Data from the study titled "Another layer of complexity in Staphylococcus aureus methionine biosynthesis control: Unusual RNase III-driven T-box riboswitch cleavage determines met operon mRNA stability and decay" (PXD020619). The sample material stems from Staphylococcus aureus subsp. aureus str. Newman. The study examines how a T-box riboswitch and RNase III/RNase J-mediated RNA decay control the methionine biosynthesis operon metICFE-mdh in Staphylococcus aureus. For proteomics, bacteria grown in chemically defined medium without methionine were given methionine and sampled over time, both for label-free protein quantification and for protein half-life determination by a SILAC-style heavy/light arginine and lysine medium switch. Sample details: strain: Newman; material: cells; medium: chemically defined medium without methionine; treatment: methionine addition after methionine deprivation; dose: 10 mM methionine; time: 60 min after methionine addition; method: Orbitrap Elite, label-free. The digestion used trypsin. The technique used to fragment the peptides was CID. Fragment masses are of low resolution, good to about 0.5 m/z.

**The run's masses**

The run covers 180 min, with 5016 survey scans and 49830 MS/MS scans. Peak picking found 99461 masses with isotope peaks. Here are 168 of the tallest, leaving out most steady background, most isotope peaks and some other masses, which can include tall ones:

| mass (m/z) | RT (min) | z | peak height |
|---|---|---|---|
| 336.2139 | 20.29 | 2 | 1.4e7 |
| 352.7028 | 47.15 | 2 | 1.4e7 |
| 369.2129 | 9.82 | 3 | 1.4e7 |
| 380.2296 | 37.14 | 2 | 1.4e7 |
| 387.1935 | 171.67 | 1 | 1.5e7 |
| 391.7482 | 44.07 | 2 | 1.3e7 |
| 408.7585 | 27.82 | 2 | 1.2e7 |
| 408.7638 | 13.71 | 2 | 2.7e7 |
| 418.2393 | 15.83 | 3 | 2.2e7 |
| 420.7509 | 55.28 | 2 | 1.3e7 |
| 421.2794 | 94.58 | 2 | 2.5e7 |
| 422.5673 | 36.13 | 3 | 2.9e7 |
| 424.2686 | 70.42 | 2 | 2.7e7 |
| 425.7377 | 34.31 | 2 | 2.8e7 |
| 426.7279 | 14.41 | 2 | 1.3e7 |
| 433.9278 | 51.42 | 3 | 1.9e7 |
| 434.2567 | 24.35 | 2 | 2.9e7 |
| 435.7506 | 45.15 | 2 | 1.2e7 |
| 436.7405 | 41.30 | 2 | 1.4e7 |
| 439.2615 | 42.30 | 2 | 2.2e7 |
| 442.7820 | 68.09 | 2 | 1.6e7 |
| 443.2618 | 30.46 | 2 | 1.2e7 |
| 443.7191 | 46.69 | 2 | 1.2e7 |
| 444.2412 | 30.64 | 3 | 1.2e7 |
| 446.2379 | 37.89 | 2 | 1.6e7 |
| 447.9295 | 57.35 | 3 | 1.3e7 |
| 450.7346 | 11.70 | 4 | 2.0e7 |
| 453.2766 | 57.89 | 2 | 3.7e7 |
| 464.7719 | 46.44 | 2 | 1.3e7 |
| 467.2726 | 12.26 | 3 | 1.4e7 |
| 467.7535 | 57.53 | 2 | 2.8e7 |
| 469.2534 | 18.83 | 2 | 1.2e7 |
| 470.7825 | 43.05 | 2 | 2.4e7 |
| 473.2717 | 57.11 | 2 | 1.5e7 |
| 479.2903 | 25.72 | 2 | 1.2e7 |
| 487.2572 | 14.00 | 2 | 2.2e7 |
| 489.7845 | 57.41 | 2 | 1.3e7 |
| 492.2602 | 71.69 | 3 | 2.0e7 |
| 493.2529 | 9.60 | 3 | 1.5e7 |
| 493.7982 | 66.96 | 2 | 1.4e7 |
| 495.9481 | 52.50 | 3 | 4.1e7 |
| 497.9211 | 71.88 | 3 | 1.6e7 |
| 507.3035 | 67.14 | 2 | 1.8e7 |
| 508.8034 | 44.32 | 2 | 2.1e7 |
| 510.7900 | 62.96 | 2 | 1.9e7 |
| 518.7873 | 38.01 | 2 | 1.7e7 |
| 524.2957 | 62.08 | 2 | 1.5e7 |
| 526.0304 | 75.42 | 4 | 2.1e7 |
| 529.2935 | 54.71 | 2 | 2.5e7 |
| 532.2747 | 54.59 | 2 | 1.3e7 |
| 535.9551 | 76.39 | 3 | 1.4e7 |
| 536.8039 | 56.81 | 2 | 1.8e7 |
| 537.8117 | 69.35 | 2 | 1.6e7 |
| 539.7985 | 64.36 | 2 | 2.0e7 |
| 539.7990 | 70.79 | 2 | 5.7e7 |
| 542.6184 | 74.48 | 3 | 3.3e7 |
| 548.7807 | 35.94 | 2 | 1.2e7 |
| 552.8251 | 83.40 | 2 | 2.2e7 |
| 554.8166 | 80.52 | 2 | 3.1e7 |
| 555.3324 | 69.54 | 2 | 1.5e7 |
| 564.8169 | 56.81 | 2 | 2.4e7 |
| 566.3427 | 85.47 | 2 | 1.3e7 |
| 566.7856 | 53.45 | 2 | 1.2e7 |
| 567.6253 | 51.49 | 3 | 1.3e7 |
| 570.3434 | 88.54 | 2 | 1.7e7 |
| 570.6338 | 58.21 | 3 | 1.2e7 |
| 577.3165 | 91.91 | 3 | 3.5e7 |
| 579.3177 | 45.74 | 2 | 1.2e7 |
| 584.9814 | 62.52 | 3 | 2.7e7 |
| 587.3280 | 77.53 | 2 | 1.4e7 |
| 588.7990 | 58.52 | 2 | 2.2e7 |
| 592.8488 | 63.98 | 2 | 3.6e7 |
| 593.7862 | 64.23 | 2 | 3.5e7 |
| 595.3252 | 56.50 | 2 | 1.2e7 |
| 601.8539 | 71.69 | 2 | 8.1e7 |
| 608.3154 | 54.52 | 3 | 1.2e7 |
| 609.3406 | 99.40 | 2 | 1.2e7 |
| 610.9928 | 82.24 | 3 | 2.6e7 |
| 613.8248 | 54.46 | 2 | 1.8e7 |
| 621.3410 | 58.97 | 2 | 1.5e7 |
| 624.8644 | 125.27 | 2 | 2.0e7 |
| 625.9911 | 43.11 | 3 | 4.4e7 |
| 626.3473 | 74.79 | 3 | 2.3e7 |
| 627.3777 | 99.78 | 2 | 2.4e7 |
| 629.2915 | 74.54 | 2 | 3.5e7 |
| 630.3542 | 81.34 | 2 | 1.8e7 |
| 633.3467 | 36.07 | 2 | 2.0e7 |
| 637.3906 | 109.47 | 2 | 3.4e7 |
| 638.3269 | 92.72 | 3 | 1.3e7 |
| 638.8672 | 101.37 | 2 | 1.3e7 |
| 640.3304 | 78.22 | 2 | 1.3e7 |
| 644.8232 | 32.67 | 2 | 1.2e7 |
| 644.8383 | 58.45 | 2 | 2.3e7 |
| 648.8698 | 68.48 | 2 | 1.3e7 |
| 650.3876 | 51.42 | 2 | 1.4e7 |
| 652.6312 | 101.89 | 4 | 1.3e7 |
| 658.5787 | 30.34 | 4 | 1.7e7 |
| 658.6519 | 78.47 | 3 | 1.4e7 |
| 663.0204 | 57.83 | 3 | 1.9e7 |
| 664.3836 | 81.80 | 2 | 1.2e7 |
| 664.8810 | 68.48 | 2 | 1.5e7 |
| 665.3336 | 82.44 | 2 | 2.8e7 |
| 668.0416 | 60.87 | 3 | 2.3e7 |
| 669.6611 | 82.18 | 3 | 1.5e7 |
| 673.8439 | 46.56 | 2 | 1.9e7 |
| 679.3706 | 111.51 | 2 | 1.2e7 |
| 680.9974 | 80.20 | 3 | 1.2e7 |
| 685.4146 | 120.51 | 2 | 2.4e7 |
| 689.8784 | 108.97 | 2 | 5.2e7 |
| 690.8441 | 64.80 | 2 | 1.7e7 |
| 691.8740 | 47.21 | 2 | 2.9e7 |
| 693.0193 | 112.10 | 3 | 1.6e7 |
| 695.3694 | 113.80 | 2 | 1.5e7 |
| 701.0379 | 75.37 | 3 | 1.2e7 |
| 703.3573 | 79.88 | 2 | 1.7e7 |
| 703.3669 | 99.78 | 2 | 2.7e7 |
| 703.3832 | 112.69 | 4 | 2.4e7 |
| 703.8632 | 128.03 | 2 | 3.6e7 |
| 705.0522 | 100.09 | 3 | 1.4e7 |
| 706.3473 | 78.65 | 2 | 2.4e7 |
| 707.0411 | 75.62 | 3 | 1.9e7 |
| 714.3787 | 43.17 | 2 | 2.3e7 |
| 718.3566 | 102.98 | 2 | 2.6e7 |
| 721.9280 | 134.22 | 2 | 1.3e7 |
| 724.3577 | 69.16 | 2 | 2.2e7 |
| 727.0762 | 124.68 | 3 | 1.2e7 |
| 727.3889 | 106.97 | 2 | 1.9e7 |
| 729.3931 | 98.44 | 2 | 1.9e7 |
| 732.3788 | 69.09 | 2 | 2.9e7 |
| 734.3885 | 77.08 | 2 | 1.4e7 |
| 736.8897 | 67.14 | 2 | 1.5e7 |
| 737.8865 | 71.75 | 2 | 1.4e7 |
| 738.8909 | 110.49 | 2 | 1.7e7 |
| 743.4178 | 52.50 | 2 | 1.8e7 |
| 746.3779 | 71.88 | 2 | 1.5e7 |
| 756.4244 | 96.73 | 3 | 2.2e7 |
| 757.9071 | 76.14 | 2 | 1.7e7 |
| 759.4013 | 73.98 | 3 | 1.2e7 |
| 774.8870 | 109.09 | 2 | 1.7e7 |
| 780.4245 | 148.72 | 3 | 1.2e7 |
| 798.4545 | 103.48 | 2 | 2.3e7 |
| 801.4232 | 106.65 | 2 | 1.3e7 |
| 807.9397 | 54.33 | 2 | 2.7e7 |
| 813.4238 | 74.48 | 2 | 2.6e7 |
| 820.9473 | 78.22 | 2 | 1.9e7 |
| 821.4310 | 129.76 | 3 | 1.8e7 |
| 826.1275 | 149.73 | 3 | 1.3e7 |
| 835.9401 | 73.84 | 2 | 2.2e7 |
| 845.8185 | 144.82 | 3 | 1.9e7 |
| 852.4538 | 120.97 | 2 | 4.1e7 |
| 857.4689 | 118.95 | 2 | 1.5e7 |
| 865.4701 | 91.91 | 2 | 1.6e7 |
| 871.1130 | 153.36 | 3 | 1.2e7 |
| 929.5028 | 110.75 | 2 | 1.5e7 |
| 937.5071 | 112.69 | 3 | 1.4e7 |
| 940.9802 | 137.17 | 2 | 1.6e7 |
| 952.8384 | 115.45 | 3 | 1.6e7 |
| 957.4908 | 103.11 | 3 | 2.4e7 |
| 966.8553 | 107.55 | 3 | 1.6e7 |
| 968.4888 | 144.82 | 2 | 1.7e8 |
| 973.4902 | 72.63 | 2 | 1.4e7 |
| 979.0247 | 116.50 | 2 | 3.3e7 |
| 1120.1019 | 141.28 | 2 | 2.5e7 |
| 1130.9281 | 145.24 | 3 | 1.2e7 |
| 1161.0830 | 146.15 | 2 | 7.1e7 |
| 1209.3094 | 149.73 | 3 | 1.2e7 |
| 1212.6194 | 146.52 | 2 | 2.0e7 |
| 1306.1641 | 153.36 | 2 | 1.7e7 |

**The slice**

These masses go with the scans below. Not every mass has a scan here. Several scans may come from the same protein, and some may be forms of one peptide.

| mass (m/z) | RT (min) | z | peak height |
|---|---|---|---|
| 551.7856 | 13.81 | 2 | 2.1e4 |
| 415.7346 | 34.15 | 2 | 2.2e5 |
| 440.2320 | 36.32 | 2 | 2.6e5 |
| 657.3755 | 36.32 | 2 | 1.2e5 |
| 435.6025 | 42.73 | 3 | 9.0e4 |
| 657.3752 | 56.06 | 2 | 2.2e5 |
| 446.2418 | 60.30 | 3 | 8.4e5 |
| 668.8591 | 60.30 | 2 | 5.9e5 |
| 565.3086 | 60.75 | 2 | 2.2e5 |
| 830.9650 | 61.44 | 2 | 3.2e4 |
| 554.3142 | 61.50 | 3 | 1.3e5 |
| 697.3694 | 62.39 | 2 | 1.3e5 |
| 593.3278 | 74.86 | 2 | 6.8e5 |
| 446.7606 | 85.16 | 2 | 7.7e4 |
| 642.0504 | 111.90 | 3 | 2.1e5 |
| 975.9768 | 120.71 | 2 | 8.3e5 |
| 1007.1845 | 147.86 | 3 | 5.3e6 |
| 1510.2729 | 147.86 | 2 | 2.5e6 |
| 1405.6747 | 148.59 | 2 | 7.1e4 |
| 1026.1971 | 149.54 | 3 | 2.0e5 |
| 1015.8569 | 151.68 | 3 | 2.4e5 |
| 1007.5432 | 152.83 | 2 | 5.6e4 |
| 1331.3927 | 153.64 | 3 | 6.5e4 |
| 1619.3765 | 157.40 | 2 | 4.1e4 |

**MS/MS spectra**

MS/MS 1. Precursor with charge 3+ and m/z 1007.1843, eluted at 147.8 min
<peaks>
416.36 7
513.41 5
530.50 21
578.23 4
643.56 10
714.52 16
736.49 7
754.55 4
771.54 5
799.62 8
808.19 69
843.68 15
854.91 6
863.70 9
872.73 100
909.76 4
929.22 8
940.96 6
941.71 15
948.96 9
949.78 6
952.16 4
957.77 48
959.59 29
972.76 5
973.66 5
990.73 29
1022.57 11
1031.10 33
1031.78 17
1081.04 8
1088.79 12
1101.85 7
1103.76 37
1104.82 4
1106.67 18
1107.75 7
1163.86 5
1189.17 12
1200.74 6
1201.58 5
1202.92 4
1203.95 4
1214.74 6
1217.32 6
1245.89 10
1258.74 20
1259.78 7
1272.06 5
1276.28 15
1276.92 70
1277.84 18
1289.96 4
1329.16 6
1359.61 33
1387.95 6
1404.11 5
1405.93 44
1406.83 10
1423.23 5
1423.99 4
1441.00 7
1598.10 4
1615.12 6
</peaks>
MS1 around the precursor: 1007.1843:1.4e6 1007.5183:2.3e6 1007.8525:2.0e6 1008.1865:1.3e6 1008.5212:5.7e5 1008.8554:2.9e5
Assignments: 416.36 is y3, 530.50 is y4, 643.56 is y5, 714.52 is y6, 843.68 is y7, 990.73 is y8, 1103.76 is y9, 1202.92 is y10, 1289.96 is y11, 1615.12 is y14, 808.19 is y14²⁺, 872.73 is y15²⁺, 929.22 is y16²⁺, 957.77 is y17²⁺, 1031.10 is y18²⁺, 1081.04 is y19²⁺, 1217.32 is y22²⁺, 959.59 is b10, 1106.67 is b11, 1163.86 is b12, 1276.92 is b13, 1405.93 is b14, 909.76 is b18²⁺, 1189.17 is b23²⁺, 1245.89 is b24²⁺, 1359.61 is b26²⁺, 513.41 is y4-NH3, 972.76 is y8-H2O, 863.70 is y15-H2O²⁺, 771.54 is b8-H2O, 941.71 is b10-H2O, 1258.74 is b13-H2O, 1104.82 is y9 iso1, 1107.75 is b11 iso1, 1203.95 is y10 iso1, 1259.78 is b13-H2O iso1, 1277.84 is b13 iso1, 1406.83 is b14 iso1
Putative IDs:
- SGSIELSDAVFGIEPNNSVLFEAINLQR | secure, 99%
Protein: Large ribosomal subunit protein uL4 (rplD, A6QJ91)

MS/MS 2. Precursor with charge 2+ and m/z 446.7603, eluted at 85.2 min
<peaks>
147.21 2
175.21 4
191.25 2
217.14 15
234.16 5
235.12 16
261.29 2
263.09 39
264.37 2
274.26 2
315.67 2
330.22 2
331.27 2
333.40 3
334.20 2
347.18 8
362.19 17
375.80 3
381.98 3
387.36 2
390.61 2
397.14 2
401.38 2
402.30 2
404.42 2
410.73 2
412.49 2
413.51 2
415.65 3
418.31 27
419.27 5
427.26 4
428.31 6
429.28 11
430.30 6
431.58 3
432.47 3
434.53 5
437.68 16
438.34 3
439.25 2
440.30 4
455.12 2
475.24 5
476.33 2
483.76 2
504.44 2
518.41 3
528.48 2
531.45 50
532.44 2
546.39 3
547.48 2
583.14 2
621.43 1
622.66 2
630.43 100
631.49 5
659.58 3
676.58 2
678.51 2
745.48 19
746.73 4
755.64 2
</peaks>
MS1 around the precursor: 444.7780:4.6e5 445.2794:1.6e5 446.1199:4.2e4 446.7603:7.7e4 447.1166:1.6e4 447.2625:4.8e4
Assignments: 234.16 is y2, 347.18 is y3, 418.31 is y4, 531.45 is y5, 630.43 is y6, 745.48 is y7, 263.09 is b2, 362.19 is b3, 475.24 is b4, 546.39 is b5, 217.14 is y2-NH3, 330.22 is y3-NH3, 235.12 is a2, 437.68 is prec-H2O²⁺, 419.27 is y4 iso1, 476.33 is b4 iso1, 532.44 is y5 iso1
Putative IDs:
- FDVLALSK | secure, 99%
Protein: Phage exonuclease (NWMN_1922, A0A0H3K9M8)

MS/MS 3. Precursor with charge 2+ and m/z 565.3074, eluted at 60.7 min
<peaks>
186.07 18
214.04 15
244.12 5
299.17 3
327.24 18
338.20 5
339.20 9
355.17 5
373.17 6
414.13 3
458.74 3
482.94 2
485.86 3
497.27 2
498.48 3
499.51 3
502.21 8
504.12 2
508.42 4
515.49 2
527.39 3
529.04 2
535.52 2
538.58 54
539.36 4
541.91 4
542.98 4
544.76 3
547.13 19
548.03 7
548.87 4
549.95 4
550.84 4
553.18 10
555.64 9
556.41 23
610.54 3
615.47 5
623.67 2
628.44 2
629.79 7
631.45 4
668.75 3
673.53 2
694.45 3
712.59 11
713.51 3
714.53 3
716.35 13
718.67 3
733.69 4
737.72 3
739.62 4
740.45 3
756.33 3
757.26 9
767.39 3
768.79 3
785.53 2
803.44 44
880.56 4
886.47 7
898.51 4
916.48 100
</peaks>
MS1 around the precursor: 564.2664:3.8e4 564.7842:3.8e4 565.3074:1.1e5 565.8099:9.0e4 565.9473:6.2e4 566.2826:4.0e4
Assignments: 244.12 is y2, 373.17 is y3, 502.21 is y4, 716.35 is y6, 803.44 is y7, 916.48 is y8, 214.04 is b2, 327.24 is b3, 414.13 is b4, 628.44 is b6, 757.26 is b7, 886.47 is b8, 355.17 is y3-H2O, 898.51 is y8-H2O, 497.27 is b5-H2O, 186.07 is a2, 299.17 is a3, 556.41 is prec-H2O²⁺
Putative IDs:
- NVLSTLEQ(+0.98)PK | secure, 99%
Protein: Large ribosomal subunit protein uL4 (rplD, A6QJ91)

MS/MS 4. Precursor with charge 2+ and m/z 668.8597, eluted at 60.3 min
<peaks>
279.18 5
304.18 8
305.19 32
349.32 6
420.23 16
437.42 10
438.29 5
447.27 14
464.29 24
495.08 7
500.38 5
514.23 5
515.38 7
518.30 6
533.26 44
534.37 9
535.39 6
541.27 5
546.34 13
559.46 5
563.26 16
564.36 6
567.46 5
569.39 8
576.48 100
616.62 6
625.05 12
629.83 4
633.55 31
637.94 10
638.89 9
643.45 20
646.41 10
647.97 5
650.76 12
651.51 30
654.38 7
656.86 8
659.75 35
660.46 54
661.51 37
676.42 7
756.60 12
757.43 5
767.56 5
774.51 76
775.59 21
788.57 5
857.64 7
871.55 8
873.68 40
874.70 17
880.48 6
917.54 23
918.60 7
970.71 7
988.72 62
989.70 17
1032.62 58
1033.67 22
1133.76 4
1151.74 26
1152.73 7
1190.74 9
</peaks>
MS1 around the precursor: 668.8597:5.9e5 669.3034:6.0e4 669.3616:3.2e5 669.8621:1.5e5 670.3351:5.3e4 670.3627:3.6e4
Assignments: 305.19 is y3, 420.23 is y4, 533.26 is y5, 774.51 is y7, 873.68 is y8, 437.42 is y8²⁺, 988.72 is y9, 495.08 is y9²⁺, 1151.74 is y10, 576.48 is y10²⁺, 633.55 is y11²⁺, 349.32 is b3, 464.29 is b4, 563.26 is b5, 676.42 is b6, 917.54 is b8, 1032.62 is b9, 1190.74 is b11, 515.38 is y5-H2O, 643.45 is y6-H2O, 756.60 is y7-H2O, 970.71 is y9-H2O, 1133.76 is y10-H2O, 447.27 is b4-NH3, 546.34 is b5-NH3, 659.75 is prec-H2O²⁺, 534.37 is y5 iso1, 564.36 is b5 iso1, 775.59 is y7 iso1, 874.70 is y8 iso1, 918.60 is b8 iso1, 989.70 is y9 iso1, 1033.67 is b9 iso1, 1152.73 is y10 iso1
Putative IDs:
- ANYDVLKLDGTK | secure, 99%
Protein: Large ribosomal subunit protein uL4 (rplD, A6QJ91)

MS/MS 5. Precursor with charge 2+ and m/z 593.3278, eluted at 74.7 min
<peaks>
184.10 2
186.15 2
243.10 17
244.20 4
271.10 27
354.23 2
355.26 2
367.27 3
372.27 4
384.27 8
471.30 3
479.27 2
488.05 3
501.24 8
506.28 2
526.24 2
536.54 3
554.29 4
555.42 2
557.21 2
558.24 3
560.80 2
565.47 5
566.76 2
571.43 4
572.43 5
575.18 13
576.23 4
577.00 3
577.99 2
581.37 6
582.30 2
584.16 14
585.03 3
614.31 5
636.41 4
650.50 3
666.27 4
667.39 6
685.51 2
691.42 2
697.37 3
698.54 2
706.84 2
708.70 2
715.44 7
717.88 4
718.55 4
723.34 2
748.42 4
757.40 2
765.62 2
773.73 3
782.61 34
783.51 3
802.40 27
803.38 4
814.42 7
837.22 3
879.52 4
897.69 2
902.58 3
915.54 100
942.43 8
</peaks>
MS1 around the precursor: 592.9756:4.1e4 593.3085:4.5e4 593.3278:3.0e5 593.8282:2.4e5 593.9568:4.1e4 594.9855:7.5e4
Assignments: 372.27 is y3, 501.24 is y4, 614.31 is y5, 715.44 is y6, 802.40 is y7, 915.54 is y8, 271.10 is b2, 384.27 is b3, 471.30 is b4, 572.43 is b5, 814.42 is b7, 942.43 is b8, 355.26 is y3-NH3, 697.37 is y6-H2O, 367.27 is b3-NH3, 554.29 is b5-H2O, 667.39 is b6-H2O, 243.10 is a2, 584.16 is prec-H2O²⁺, 803.38 is y7 iso1
Putative IDs:
- (+57.02)-NVLSTLEQPK | favoured, 70%
Protein: Large ribosomal subunit protein uL4 (rplD, A6QJ91), if the peptide is right

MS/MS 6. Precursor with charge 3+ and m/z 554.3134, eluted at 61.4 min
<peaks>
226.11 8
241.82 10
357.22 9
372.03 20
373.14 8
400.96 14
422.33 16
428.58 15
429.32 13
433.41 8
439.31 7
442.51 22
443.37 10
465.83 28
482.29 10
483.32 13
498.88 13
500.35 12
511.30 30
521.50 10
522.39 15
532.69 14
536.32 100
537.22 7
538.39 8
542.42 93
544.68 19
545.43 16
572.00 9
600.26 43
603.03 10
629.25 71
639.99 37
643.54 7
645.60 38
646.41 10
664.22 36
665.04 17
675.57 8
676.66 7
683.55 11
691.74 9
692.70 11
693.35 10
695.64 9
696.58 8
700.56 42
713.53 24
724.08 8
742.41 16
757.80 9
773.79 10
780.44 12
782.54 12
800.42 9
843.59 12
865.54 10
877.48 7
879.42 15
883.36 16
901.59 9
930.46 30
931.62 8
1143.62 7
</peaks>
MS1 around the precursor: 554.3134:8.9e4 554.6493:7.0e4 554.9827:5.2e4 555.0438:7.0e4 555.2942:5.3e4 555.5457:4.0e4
Assignments: 500.35 is y4, 629.25 is y5, 742.41 is y6, 843.59 is y7, 422.33 is y7²⁺, 930.46 is y8, 465.83 is y8²⁺, 522.39 is y9²⁺, 572.00 is y10²⁺, 692.70 is y12²⁺, 511.30 is y13³⁺, 645.60 is b11²⁺, 482.29 is y4-H2O, 483.32 is y4-NH3, 600.26 is b5-H2O, 1143.62 is b10-H2O, 372.03 is y3 or y6²⁺, 931.62 is y8 iso1
Putative IDs:
- EFKNVLSTLEQPKK | secure, 99%
Protein: Large ribosomal subunit protein uL4 (rplD, A6QJ91)

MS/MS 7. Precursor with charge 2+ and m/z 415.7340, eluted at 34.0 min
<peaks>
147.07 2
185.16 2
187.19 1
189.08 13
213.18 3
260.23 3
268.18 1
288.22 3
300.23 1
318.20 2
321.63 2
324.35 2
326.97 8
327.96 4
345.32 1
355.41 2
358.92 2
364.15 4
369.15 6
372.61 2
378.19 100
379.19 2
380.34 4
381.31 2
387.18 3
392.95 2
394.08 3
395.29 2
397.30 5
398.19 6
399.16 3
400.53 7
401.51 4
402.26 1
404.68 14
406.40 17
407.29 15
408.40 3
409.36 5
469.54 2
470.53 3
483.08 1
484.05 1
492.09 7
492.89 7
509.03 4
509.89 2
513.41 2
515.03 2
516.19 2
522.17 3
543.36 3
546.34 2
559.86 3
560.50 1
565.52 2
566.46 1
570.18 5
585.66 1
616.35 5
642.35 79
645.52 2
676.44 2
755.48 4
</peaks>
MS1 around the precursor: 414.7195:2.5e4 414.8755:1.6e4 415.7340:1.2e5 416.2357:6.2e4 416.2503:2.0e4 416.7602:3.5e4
Assignments: 189.08 is y2, 288.22 is y3, 546.34 is y5, 543.36 is b4, 642.35 is b5, 755.48 is b6, 378.19 is b6²⁺, 397.30 is b3-NH3, 406.40 is prec-H2O²⁺
Putative IDs:
- (+57.02)-KVEEVLG | favoured, 80%
- K(+57.02)VEEVLG | outside chance, 10%
Positional isomers that this scan does not fully resolve.
Protein: Large ribosomal subunit protein uL4 (rplD, A6QJ91)

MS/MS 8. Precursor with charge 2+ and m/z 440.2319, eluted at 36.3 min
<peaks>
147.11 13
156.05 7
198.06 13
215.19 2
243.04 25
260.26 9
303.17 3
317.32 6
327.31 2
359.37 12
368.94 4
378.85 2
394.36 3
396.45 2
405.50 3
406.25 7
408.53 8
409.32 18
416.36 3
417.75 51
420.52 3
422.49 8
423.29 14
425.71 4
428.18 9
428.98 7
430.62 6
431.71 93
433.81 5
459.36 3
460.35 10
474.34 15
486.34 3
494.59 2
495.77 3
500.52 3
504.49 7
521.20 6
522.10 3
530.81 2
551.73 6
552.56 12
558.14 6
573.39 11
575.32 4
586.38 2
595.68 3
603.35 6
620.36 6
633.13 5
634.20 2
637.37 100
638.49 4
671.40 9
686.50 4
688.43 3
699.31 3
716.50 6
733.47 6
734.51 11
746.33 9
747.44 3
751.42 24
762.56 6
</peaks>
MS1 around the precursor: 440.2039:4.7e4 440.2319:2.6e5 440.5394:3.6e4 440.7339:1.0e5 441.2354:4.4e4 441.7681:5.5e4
Assignments: 147.11 is y1, 260.26 is y2, 359.37 is y3, 474.34 is y4, 637.37 is y5, 751.42 is y6, 243.04 is b2, 406.25 is b3, 521.20 is b4, 603.35 is b5-NH3, 215.19 is a2, 522.10 is b4 iso1, 638.49 is y5 iso1
Putative IDs:
- (+57.02)-ANYDVLK | probable, 85%
Protein: Large ribosomal subunit protein uL4 (rplD, A6QJ91)

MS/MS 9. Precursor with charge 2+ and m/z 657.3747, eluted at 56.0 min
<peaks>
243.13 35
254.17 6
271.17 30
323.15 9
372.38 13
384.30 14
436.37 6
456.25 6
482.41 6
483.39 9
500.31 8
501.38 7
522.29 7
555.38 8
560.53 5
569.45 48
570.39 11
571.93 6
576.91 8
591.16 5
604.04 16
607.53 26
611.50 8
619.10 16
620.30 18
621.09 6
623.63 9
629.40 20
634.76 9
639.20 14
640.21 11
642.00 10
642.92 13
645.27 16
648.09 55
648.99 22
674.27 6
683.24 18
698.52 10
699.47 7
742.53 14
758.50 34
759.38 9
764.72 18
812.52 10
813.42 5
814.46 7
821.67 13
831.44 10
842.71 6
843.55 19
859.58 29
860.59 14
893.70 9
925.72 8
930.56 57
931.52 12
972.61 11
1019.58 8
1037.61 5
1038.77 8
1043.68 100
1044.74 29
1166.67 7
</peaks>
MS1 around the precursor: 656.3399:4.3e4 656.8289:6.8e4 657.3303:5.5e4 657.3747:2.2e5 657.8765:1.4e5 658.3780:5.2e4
Against scan 6, the neutral mass is about 347.18 Da lighter. Shared peaks include that scan's y4, y5, y6, y7, y8, y9²⁺ and y10²⁺.
Assignments: 372.38 is y3, 500.31 is y4, 629.40 is y5, 742.53 is y6, 843.55 is y7, 930.56 is y8, 1043.68 is y9, 522.29 is y9²⁺, 571.93 is y10²⁺, 271.17 is b2, 384.30 is b3, 814.46 is b7, 482.41 is y4-H2O, 483.39 is y4-NH3, 254.17 is b2-NH3, 555.38 is b5-NH3, 243.13 is a2, 648.09 is prec-H2O²⁺, 931.52 is y8 iso1, 1044.74 is y9 iso1
Putative IDs:
- (+57.02)-NVLSTLEQPKK | uncertain, 60%
Protein: Large ribosomal subunit protein uL4 (rplD, A6QJ91), if the peptide is right

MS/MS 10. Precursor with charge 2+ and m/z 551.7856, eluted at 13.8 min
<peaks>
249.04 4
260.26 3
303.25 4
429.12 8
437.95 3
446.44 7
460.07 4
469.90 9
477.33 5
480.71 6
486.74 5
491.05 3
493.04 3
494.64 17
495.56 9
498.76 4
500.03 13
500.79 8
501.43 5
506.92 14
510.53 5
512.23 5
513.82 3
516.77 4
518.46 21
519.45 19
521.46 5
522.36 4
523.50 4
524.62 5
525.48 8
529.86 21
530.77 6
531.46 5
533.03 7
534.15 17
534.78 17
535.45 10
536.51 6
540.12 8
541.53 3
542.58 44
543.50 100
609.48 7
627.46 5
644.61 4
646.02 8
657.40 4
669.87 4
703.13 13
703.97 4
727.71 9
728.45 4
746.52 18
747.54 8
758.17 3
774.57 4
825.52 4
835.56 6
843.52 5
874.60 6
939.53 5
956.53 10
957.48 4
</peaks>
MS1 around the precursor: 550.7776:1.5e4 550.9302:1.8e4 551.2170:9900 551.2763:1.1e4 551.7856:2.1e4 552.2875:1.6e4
Assignments: 260.26 is y2, 446.44 is y4, 609.48 is y5, 746.52 is y6, 874.60 is y7, 657.40 is b5, 843.52 is b7, 956.53 is b8, 728.45 is y6-H2O, 477.33 is b4-NH3, 825.52 is b7-H2O, 939.53 is b8-NH3, 542.58 is prec-H2O²⁺, 747.54 is y6 iso1, 957.48 is b8 iso1
Putative IDs:
- NNQHYSVLK | secure, 99%
Protein: Phage exonuclease (NWMN_1922, A0A0H3K9M8)

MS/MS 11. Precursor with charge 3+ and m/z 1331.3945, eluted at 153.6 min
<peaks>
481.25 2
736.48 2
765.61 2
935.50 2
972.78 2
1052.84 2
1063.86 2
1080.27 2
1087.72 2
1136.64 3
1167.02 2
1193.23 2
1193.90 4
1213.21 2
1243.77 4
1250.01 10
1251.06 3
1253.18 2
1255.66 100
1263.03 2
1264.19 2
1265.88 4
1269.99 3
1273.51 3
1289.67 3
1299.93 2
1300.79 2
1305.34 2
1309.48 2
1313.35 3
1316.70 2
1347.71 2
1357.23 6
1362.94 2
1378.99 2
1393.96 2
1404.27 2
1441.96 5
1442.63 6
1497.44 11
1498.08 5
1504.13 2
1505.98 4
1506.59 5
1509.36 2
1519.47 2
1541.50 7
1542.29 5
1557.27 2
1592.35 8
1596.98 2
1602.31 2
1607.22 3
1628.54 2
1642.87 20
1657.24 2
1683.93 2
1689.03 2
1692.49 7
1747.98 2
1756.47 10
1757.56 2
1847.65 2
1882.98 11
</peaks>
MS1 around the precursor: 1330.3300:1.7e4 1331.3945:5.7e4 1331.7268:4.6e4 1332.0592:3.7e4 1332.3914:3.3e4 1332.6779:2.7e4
Assignments: 1243.77 is y12, 1080.27 is y21²⁺, 1136.64 is y22²⁺, 1357.23 is y26²⁺, 1442.63 is y28²⁺, 1506.59 is y29²⁺, 1592.35 is y31²⁺, 1642.87 is y32²⁺, 1692.49 is y33²⁺, 1756.47 is y34²⁺, 1882.98 is y37²⁺, 1255.66 is y37³⁺, 1497.44 is y29-H2O²⁺
Putative IDs:
- NIPGVQVTTAQGLNVLDITN(+0.98)ADSLVITEAAAKKVEEVLG | uncertain, 45%
- NIPGVQVTTAQGLN(+0.98)VLDITNADSLVITEAAAKKVEEVLG | outside chance, 20%
- NIPGVQVTTAQ(+0.98)GLNVLDITNADSLVITEAAAKKVEEVLG | outside chance, 5%
Positional isomers that this scan does not fully resolve.
Protein: Large ribosomal subunit protein uL4 (rplD, A6QJ91), if the peptide is right

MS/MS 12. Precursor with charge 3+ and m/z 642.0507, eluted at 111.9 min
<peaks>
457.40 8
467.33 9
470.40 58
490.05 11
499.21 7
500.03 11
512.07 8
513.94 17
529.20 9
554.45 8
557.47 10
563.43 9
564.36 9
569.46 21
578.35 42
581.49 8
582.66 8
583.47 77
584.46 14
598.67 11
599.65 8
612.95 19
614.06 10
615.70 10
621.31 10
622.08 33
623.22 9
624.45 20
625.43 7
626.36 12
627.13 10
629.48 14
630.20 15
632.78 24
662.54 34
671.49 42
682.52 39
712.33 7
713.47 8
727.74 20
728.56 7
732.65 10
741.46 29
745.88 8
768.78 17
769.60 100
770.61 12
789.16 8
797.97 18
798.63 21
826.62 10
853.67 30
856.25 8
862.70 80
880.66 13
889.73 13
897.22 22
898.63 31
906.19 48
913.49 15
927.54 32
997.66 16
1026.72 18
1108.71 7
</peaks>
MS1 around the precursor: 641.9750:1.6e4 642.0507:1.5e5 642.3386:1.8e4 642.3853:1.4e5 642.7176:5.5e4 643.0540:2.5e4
Assignments: 470.40 is y4, 583.47 is y5, 682.52 is y6, 769.60 is y7, 898.63 is y8, 997.66 is y9, 741.46 is y13²⁺, 797.97 is y14²⁺, 862.70 is y15²⁺, 906.19 is y16²⁺, 557.47 is b5, 927.54 is b8, 1026.72 is b9, 513.94 is b9²⁺, 578.35 is b10²⁺, 622.08 is b11²⁺, 671.49 is b12²⁺, 889.73 is b16²⁺, 1108.71 is y10-H2O, 612.95 is b11-H2O²⁺, 662.54 is b12-H2O²⁺, 880.66 is b16-H2O²⁺ or y8-H2O, 584.46 is y5 iso1, 770.61 is y7 iso1
Putative IDs:
- ISEINKIEVESVIPILK | secure, 99%
Protein: Phage exonuclease (NWMN_1922, A0A0H3K9M8)

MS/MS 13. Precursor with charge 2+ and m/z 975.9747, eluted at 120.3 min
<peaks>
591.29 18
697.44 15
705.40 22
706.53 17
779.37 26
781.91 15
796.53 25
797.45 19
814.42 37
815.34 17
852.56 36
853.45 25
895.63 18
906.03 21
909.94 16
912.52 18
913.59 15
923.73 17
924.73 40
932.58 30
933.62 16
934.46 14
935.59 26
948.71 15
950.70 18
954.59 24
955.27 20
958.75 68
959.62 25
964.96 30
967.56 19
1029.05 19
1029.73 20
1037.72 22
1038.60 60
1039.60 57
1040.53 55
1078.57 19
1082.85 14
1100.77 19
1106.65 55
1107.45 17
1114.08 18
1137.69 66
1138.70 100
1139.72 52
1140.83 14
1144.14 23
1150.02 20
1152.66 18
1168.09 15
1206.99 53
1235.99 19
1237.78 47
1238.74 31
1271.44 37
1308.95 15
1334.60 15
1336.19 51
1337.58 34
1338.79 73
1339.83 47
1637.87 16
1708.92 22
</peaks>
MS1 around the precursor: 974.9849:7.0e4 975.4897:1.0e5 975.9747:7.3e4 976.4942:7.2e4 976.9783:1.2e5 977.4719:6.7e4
Assignments: 591.29 is y5, 705.40 is y6, 852.56 is y7, 1038.60 is y9, 1137.69 is y10, 1337.58 is y12, 814.42 is b8, 697.44 is b7-H2O, 796.53 is b8-H2O, 895.63 is b9-H2O, 815.34 is b8 iso1, 853.45 is y7 iso1
Putative IDs:
- AQEN(+0.98)GLTVVDAFNFEAPK | favoured, 75%
- AQ(+0.98)ENGLTVVDAFNFEAPK | outside chance, 10%
Positional isomers that this scan does not fully resolve.
Protein: Large ribosomal subunit protein uL4 (rplD, A6QJ91)

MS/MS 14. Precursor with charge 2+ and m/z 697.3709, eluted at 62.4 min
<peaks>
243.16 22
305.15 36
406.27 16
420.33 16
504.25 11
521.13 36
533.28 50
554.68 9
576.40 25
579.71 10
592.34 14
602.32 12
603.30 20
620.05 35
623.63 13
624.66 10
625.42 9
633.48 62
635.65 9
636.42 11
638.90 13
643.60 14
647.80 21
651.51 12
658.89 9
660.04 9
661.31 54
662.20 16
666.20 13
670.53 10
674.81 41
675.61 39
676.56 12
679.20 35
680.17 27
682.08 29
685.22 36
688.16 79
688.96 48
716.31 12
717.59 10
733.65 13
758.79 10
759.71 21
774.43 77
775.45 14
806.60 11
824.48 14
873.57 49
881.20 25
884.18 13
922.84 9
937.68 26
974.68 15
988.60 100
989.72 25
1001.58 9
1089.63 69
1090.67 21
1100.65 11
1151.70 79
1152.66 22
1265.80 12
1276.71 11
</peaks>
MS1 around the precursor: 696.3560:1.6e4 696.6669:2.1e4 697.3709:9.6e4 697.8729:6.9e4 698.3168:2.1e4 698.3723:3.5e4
Relative to scan 4, this peptide measures about 57.02 Da heavier. Recurring here: that scan's y4, y5, y7, y8, y9, y10, y10²⁺ and y11²⁺. Moved by the same mass: scan 4's b3 to 406.27, b4 to 521.13, b5 to 620.05, b8 to 974.68, b9 to 1089.63.
Assignments: 305.15 is y3, 420.33 is y4, 533.28 is y5, 661.31 is y6, 774.43 is y7, 873.57 is y8, 988.60 is y9, 1151.70 is y10, 576.40 is y10²⁺, 1265.80 is y11, 633.48 is y11²⁺, 243.16 is b2, 406.27 is b3, 521.13 is b4, 620.05 is b5, 974.68 is b8, 1089.63 is b9, 504.25 is b4-NH3, 602.32 is b5-H2O, 603.30 is b5-NH3, 716.31 is b6-NH3, 592.34 is a5, 688.16 is prec-H2O²⁺, 662.20 is y6 iso1, 775.45 is y7 iso1, 989.72 is y9 iso1, 1090.67 is b9 iso1, 1152.66 is y10 iso1
Putative IDs:
- (+57.02)-ANYDVLKLDGTK | favoured, 70%
Protein: Large ribosomal subunit protein uL4 (rplD, A6QJ91), if the peptide is right

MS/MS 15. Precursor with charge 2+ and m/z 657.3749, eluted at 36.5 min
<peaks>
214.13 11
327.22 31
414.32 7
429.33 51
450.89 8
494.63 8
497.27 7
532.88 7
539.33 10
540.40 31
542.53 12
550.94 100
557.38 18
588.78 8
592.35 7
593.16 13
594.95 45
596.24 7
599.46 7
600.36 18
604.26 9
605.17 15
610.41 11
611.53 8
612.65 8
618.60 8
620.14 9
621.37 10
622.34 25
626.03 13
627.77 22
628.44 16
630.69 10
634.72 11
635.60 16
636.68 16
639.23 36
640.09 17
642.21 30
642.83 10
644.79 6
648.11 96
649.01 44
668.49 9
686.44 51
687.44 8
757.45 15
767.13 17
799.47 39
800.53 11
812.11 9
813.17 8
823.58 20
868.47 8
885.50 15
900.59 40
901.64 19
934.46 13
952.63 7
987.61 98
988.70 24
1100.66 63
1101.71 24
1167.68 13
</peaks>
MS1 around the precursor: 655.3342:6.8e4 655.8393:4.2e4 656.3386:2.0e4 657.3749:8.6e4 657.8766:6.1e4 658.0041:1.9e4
Relative to scan 3, the neutral mass is about 184.13 Da heavier. Recurring here: scan 3's b2, b3, b4, b6 and b7. Moved by the same mass: that scan's y3 to 557.38 (y4 here), y4 to 686.44 (y5 here), y6 to 900.59 (y7 here), y7 to 987.61 (y8 here), y8 to 1100.66 (y9 here).
Assignments: 429.33 is y3, 557.38 is y4, 686.44 is y5, 799.47 is y6, 900.59 is y7, 450.89 is y7²⁺, 987.61 is y8, 1100.66 is y9, 550.94 is y9²⁺, 214.13 is b2, 327.22 is b3, 414.32 is b4, 628.44 is b6, 757.45 is b7, 885.50 is b8, 1167.68 is b10, 539.33 is y4-H2O, 497.27 is b5-H2O, 610.41 is b6-H2O, 868.47 is b8-NH3, 600.36 is y10²⁺ or a6, 648.11 is prec-H2O²⁺, 687.44 is y5 iso1, 800.53 is y6 iso1, 901.64 is y7 iso1, 988.70 is y8 iso1, 1101.71 is y9 iso1
Putative IDs:
- NVLSTLEQPK(+57.02)K | favoured, 70%
Protein: Large ribosomal subunit protein uL4 (rplD, A6QJ91), if the peptide is right

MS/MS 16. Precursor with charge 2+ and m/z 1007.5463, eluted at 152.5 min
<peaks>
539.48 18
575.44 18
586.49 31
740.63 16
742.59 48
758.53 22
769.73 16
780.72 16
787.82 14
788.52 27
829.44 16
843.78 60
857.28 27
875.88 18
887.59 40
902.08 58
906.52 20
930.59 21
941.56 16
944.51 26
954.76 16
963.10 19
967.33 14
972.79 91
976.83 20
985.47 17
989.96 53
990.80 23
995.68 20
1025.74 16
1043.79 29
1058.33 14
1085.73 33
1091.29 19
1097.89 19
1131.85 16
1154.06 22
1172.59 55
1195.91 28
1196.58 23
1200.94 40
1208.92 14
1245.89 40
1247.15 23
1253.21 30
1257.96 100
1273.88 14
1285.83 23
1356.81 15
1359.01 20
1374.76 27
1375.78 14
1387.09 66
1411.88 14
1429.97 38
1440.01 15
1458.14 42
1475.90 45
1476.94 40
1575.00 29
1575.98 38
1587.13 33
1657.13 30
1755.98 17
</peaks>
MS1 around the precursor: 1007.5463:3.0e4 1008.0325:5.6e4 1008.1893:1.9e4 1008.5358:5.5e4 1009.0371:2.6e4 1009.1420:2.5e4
Assignments: 575.44 is y5, 788.52 is y7, 887.59 is y8, 1131.85 is y10, 1245.89 is y11, 1374.76 is y12, 1475.90 is y13, 1575.00 is y14, 539.48 is b5, 769.73 is b7, 1440.01 is b13, 1356.81 is y12-H2O, 995.68 is b9-NH3, 1208.92 is b11-H2O, 1375.78 is y12 iso1, 1476.94 is y13 iso1
Putative IDs:
- KVLVVTENEDVNVELSAR | probable, 90%
Protein: Large ribosomal subunit protein uL4 (rplD, A6QJ91)

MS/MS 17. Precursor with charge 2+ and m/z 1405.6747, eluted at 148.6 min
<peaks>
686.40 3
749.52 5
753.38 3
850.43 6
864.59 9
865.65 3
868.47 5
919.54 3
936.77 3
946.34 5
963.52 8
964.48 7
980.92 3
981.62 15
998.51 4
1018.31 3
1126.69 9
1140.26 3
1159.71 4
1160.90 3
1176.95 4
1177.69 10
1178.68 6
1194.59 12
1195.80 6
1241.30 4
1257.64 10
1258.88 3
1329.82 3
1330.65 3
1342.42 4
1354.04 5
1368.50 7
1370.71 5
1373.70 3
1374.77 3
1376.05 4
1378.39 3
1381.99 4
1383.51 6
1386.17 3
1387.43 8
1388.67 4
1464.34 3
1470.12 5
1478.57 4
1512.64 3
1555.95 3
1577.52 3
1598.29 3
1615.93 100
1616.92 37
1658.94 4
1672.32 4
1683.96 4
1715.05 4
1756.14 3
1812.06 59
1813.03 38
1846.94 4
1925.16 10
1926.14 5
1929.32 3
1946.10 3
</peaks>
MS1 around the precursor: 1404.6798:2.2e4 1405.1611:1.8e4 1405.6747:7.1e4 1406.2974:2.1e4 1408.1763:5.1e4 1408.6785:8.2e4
Assignments: 749.52 is y6, 864.59 is y7, 963.52 is y8, 1126.69 is y9, 1257.64 is y10, 1615.93 is y13, 1715.05 is y14, 1812.06 is y15, 1925.16 is y16, 998.51 is b8, 1194.59 is b10, 1683.96 is b14, 1846.94 is b15, 1946.10 is b16, 753.38 is b6-NH3, 868.47 is b7-NH3, 981.62 is b8-NH3, 1177.69 is b10-NH3, 865.65 is y7 iso1, 1178.68 is b10-NH3 iso1, 1616.92 is y13 iso1, 1813.03 is y15 iso1, 1926.14 is y16 iso1
Putative IDs:
- NTNNYYDLPVPNFMYVDSINIFR with an M+1 precursor | probable, 90%
Protein: Phage exonuclease (NWMN_1922, A0A0H3K9M8)

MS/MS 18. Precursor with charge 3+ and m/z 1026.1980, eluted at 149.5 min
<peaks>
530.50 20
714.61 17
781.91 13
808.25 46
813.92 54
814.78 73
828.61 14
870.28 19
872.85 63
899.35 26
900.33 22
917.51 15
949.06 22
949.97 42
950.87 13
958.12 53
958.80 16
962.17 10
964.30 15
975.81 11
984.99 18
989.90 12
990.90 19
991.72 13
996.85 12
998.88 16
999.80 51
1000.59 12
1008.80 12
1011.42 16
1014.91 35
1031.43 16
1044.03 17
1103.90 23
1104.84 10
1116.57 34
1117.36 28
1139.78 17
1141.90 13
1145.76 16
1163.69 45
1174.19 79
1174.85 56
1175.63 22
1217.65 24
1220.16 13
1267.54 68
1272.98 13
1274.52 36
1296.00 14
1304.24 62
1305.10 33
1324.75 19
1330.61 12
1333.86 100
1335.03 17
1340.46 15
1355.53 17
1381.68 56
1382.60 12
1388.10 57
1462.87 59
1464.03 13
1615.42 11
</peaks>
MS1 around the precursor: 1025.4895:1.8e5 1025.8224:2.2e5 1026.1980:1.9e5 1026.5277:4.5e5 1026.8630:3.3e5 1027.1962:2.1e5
Assignments: 530.50 is y4, 714.61 is y6, 990.90 is y8, 1103.90 is y9, 808.25 is y14²⁺, 872.85 is y15²⁺, 1031.43 is y18²⁺, 1116.57 is y20²⁺, 917.51 is b9, 1163.69 is b11, 1333.86 is b13, 1462.87 is b14, 1044.03 is b20²⁺, 1274.52 is b24²⁺, 1388.10 is b26²⁺, 1145.76 is b11-H2O, 828.61 is b8-H2O or b16-H2O²⁺, 991.72 is y8 iso1, 1104.84 is y9 iso1, 1335.03 is b13 iso1, 1464.03 is b14 iso1
Putative IDs:
- (+57.02)-SGSIELSDAVFGIEPNNSVLFEAINLQR | outside chance, 30%
Protein: Large ribosomal subunit protein uL4 (rplD, A6QJ91), if the peptide is right

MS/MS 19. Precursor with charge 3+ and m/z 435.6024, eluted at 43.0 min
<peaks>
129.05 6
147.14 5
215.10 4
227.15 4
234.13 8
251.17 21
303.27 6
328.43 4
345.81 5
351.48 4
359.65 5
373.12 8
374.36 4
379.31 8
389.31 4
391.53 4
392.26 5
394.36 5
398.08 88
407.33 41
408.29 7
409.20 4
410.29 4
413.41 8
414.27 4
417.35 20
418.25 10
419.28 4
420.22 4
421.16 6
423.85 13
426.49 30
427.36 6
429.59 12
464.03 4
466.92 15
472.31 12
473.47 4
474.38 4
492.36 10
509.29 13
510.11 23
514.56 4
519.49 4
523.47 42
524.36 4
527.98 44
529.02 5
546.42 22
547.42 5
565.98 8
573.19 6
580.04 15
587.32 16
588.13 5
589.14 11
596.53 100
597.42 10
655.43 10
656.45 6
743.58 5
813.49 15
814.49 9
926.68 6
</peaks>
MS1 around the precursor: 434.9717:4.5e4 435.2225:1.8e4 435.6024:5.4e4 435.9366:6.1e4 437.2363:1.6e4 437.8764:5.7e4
Assignments: 147.14 is y1, 472.31 is y4, 587.32 is y5, 813.49 is y7, 407.33 is y7²⁺, 926.68 is y8, 527.98 is y9²⁺, 596.53 is y10²⁺, 398.08 is y10³⁺, 251.17 is b2, 379.31 is b3, 492.36 is b4, 417.35 is b7²⁺, 466.92 is b8²⁺, 523.47 is b9²⁺, 580.04 is b10²⁺, 129.05 is y1-H2O, 429.59 is prec-H2O³⁺, 473.47 is y4 iso1, 588.13 is y5 iso1, 814.49 is y7 iso1
Putative IDs:
- IHKIPEDVILK | secure, 99%
Protein: Phage exonuclease (NWMN_1922, A0A0H3K9M8)

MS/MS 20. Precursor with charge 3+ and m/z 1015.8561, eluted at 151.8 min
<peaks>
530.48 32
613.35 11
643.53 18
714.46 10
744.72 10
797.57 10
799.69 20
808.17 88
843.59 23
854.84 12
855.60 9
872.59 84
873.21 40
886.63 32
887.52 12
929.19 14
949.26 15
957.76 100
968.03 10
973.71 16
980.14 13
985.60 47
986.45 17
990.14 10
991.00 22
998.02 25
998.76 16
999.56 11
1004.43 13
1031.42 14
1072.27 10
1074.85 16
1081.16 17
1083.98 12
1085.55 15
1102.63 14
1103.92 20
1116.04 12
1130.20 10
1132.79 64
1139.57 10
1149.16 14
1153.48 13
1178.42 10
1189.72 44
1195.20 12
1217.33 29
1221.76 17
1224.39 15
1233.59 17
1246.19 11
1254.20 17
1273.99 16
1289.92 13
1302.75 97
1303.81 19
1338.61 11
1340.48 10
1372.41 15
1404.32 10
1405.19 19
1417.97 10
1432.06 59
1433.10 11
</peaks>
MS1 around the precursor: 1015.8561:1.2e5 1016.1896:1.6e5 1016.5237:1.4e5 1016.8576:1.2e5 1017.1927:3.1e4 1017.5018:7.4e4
Compared with scan 1, the neutral mass is about 26.02 Da heavier. The peaks in common include scan 1's y9, y11, y14²⁺, y15²⁺, y16²⁺, y17²⁺, y18²⁺ and y22²⁺. Moved by the same mass: scan 1's b10 to 985.60, b11 to 1132.79, b12 to 1189.72, b13 to 1302.75, b14 to 1432.06.
Assignments: 530.48 is y4, 643.53 is y5, 714.46 is y6, 843.59 is y7, 1103.92 is y9, 1289.92 is y11, 808.17 is y14²⁺, 872.59 is y15²⁺, 929.19 is y16²⁺, 957.76 is y17²⁺, 1031.42 is y18²⁺, 1217.33 is y22²⁺, 1273.99 is y23²⁺, 1338.61 is y24²⁺, 613.35 is b6, 886.63 is b9, 985.60 is b10, 1132.79 is b11, 1189.72 is b12, 1302.75 is b13, 1432.06 is b14, 1372.41 is b26²⁺, 973.71 is y8-NH3, 797.57 is b8-H2O, 887.52 is b9 iso1, 986.45 is b10 iso1, 1303.81 is b13 iso1, 1433.10 is b14 iso1
Putative IDs:
- (+26.02)-SGSIELSDAVFGIEPNNSVLFEAINLQR | probable, 85%
Protein: Large ribosomal subunit protein uL4 (rplD, A6QJ91)

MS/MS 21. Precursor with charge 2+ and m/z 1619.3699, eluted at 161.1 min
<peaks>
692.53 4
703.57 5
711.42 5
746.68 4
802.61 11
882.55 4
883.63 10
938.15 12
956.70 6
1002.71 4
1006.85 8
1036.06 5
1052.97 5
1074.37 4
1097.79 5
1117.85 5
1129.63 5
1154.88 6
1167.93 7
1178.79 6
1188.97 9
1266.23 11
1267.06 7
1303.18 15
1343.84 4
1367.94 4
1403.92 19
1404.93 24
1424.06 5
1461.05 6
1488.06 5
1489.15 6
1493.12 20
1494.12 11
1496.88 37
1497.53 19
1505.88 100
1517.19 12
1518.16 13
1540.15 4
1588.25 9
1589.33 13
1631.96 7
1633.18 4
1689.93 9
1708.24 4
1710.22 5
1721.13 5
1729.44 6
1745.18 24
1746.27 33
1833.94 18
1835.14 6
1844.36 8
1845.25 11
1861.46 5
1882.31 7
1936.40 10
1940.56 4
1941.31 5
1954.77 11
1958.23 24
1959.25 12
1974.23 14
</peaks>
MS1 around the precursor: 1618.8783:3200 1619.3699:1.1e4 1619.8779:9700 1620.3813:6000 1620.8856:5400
Assignments: 703.57 is y7, 802.61 is y8, 1002.71 is y10, 1117.85 is y11, 1188.97 is y12, 1303.18 is y13, 1403.92 is y14, 1517.19 is y15, 1631.96 is y16, 1745.18 is y17, 1844.36 is y18, 1958.23 is y19, 1505.88 is y30²⁺, 1167.93 is b12, 1936.40 is b19, 1496.88 is y30-H2O²⁺, 692.53 is b7-NH3, 883.63 is a9, 1518.16 is y15 iso1, 1959.25 is y19 iso1
Putative IDs:
- NIPGVQ(+0.98)VTTAQGLNVLDITNADSLVITEAAAK | outside chance, 35%
- NIPGVQVTTAQGLNVLDITNADSLVITEAAAK with an M+1 precursor | outside chance, 25%
- NIPGVQVTTAQ(+0.98)GLNVLDITNADSLVITEAAAK | outside chance, 10%
- NIPGVQVTTAQGLNVLDITN(+0.98)ADSLVITEAAAK | outside chance, 10%
Protein: Large ribosomal subunit protein uL4 (rplD, A6QJ91), if the peptide is right

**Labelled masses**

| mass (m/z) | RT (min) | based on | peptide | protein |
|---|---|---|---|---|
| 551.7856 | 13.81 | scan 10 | NNQHYSVLK | Phage exonuclease (A0A0H3K9M8) |
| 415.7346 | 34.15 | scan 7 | (+57.02)-KVEEVLG (site uncertain) | rplD |
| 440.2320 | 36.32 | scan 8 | (+57.02)-ANYDVLK | rplD |
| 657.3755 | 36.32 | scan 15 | NVLSTLEQPK(+57.02)K (uncertain) | rplD, if the peptide is right |
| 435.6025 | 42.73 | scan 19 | IHKIPEDVILK | Phage exonuclease (A0A0H3K9M8) |
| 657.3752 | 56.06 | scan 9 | (+57.02)-NVLSTLEQPKK (uncertain) | rplD, if the peptide is right |
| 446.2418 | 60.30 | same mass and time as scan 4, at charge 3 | ANYDVLKLDGTK | rplD |
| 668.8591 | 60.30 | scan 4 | ANYDVLKLDGTK | rplD |
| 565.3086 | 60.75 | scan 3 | NVLSTLEQ(+0.98)PK | rplD |
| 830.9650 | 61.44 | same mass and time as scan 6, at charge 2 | EFKNVLSTLEQPKK | rplD |
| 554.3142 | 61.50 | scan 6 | EFKNVLSTLEQPKK | rplD |
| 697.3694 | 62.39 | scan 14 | (+57.02)-ANYDVLKLDGTK (uncertain) | rplD, if the peptide is right |
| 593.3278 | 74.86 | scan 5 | (+57.02)-NVLSTLEQPK (uncertain) | rplD, if the peptide is right |
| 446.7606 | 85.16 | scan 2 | FDVLALSK | Phage exonuclease (A0A0H3K9M8) |
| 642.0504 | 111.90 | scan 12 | ISEINKIEVESVIPILK | Phage exonuclease (A0A0H3K9M8) |
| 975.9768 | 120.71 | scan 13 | AQEN(+0.98)GLTVVDAFNFEAPK (site uncertain) | rplD |
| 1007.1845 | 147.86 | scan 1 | SGSIELSDAVFGIEPNNSVLFEAINLQR | rplD |
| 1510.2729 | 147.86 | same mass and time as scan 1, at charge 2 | SGSIELSDAVFGIEPNNSVLFEAINLQR | rplD |
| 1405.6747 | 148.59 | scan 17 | NTNNYYDLPVPNFMYVDSINIFR with an M+1 precursor | Phage exonuclease (A0A0H3K9M8) |
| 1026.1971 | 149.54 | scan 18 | (+57.02)-SGSIELSDAVFGIEPNNSVLFEAINLQR (only a guess) | rplD, if the peptide is right |
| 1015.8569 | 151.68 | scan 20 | (+26.02)-SGSIELSDAVFGIEPNNSVLFEAINLQR | rplD |
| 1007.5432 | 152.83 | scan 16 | KVLVVTENEDVNVELSAR | rplD |
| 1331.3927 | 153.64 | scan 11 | NIPGVQVTTAQGLNVLDITN(+0.98)ADSLVITEAAAKKVEEVLG (only a guess) | rplD, if the peptide is right |
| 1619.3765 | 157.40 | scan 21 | NIPGVQ(+0.98)VTTAQGLNVLDITNADSLVITEAAAK (only a guess) | rplD, if the peptide is right |

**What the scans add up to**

- Scans 1, 3, 4, 6, 7, 8, 13, 16 and 20: 8 peptides of Large ribosomal subunit protein uL4 (rplD, A6QJ91). These scans cover residues 2-41, 118-135, 138-168 and 201-207 of its 207 residues. Scans 5, 9, 11, 14, 15, 18 and 21 may belong here too.
- Scans 2, 10, 12, 17 and 19: 5 peptides of Phage exonuclease (NWMN_1922, A0A0H3K9M8). These scans cover residues 56-66, 101-123, 152-159, 167-175 and 209-225 of its 310 residues.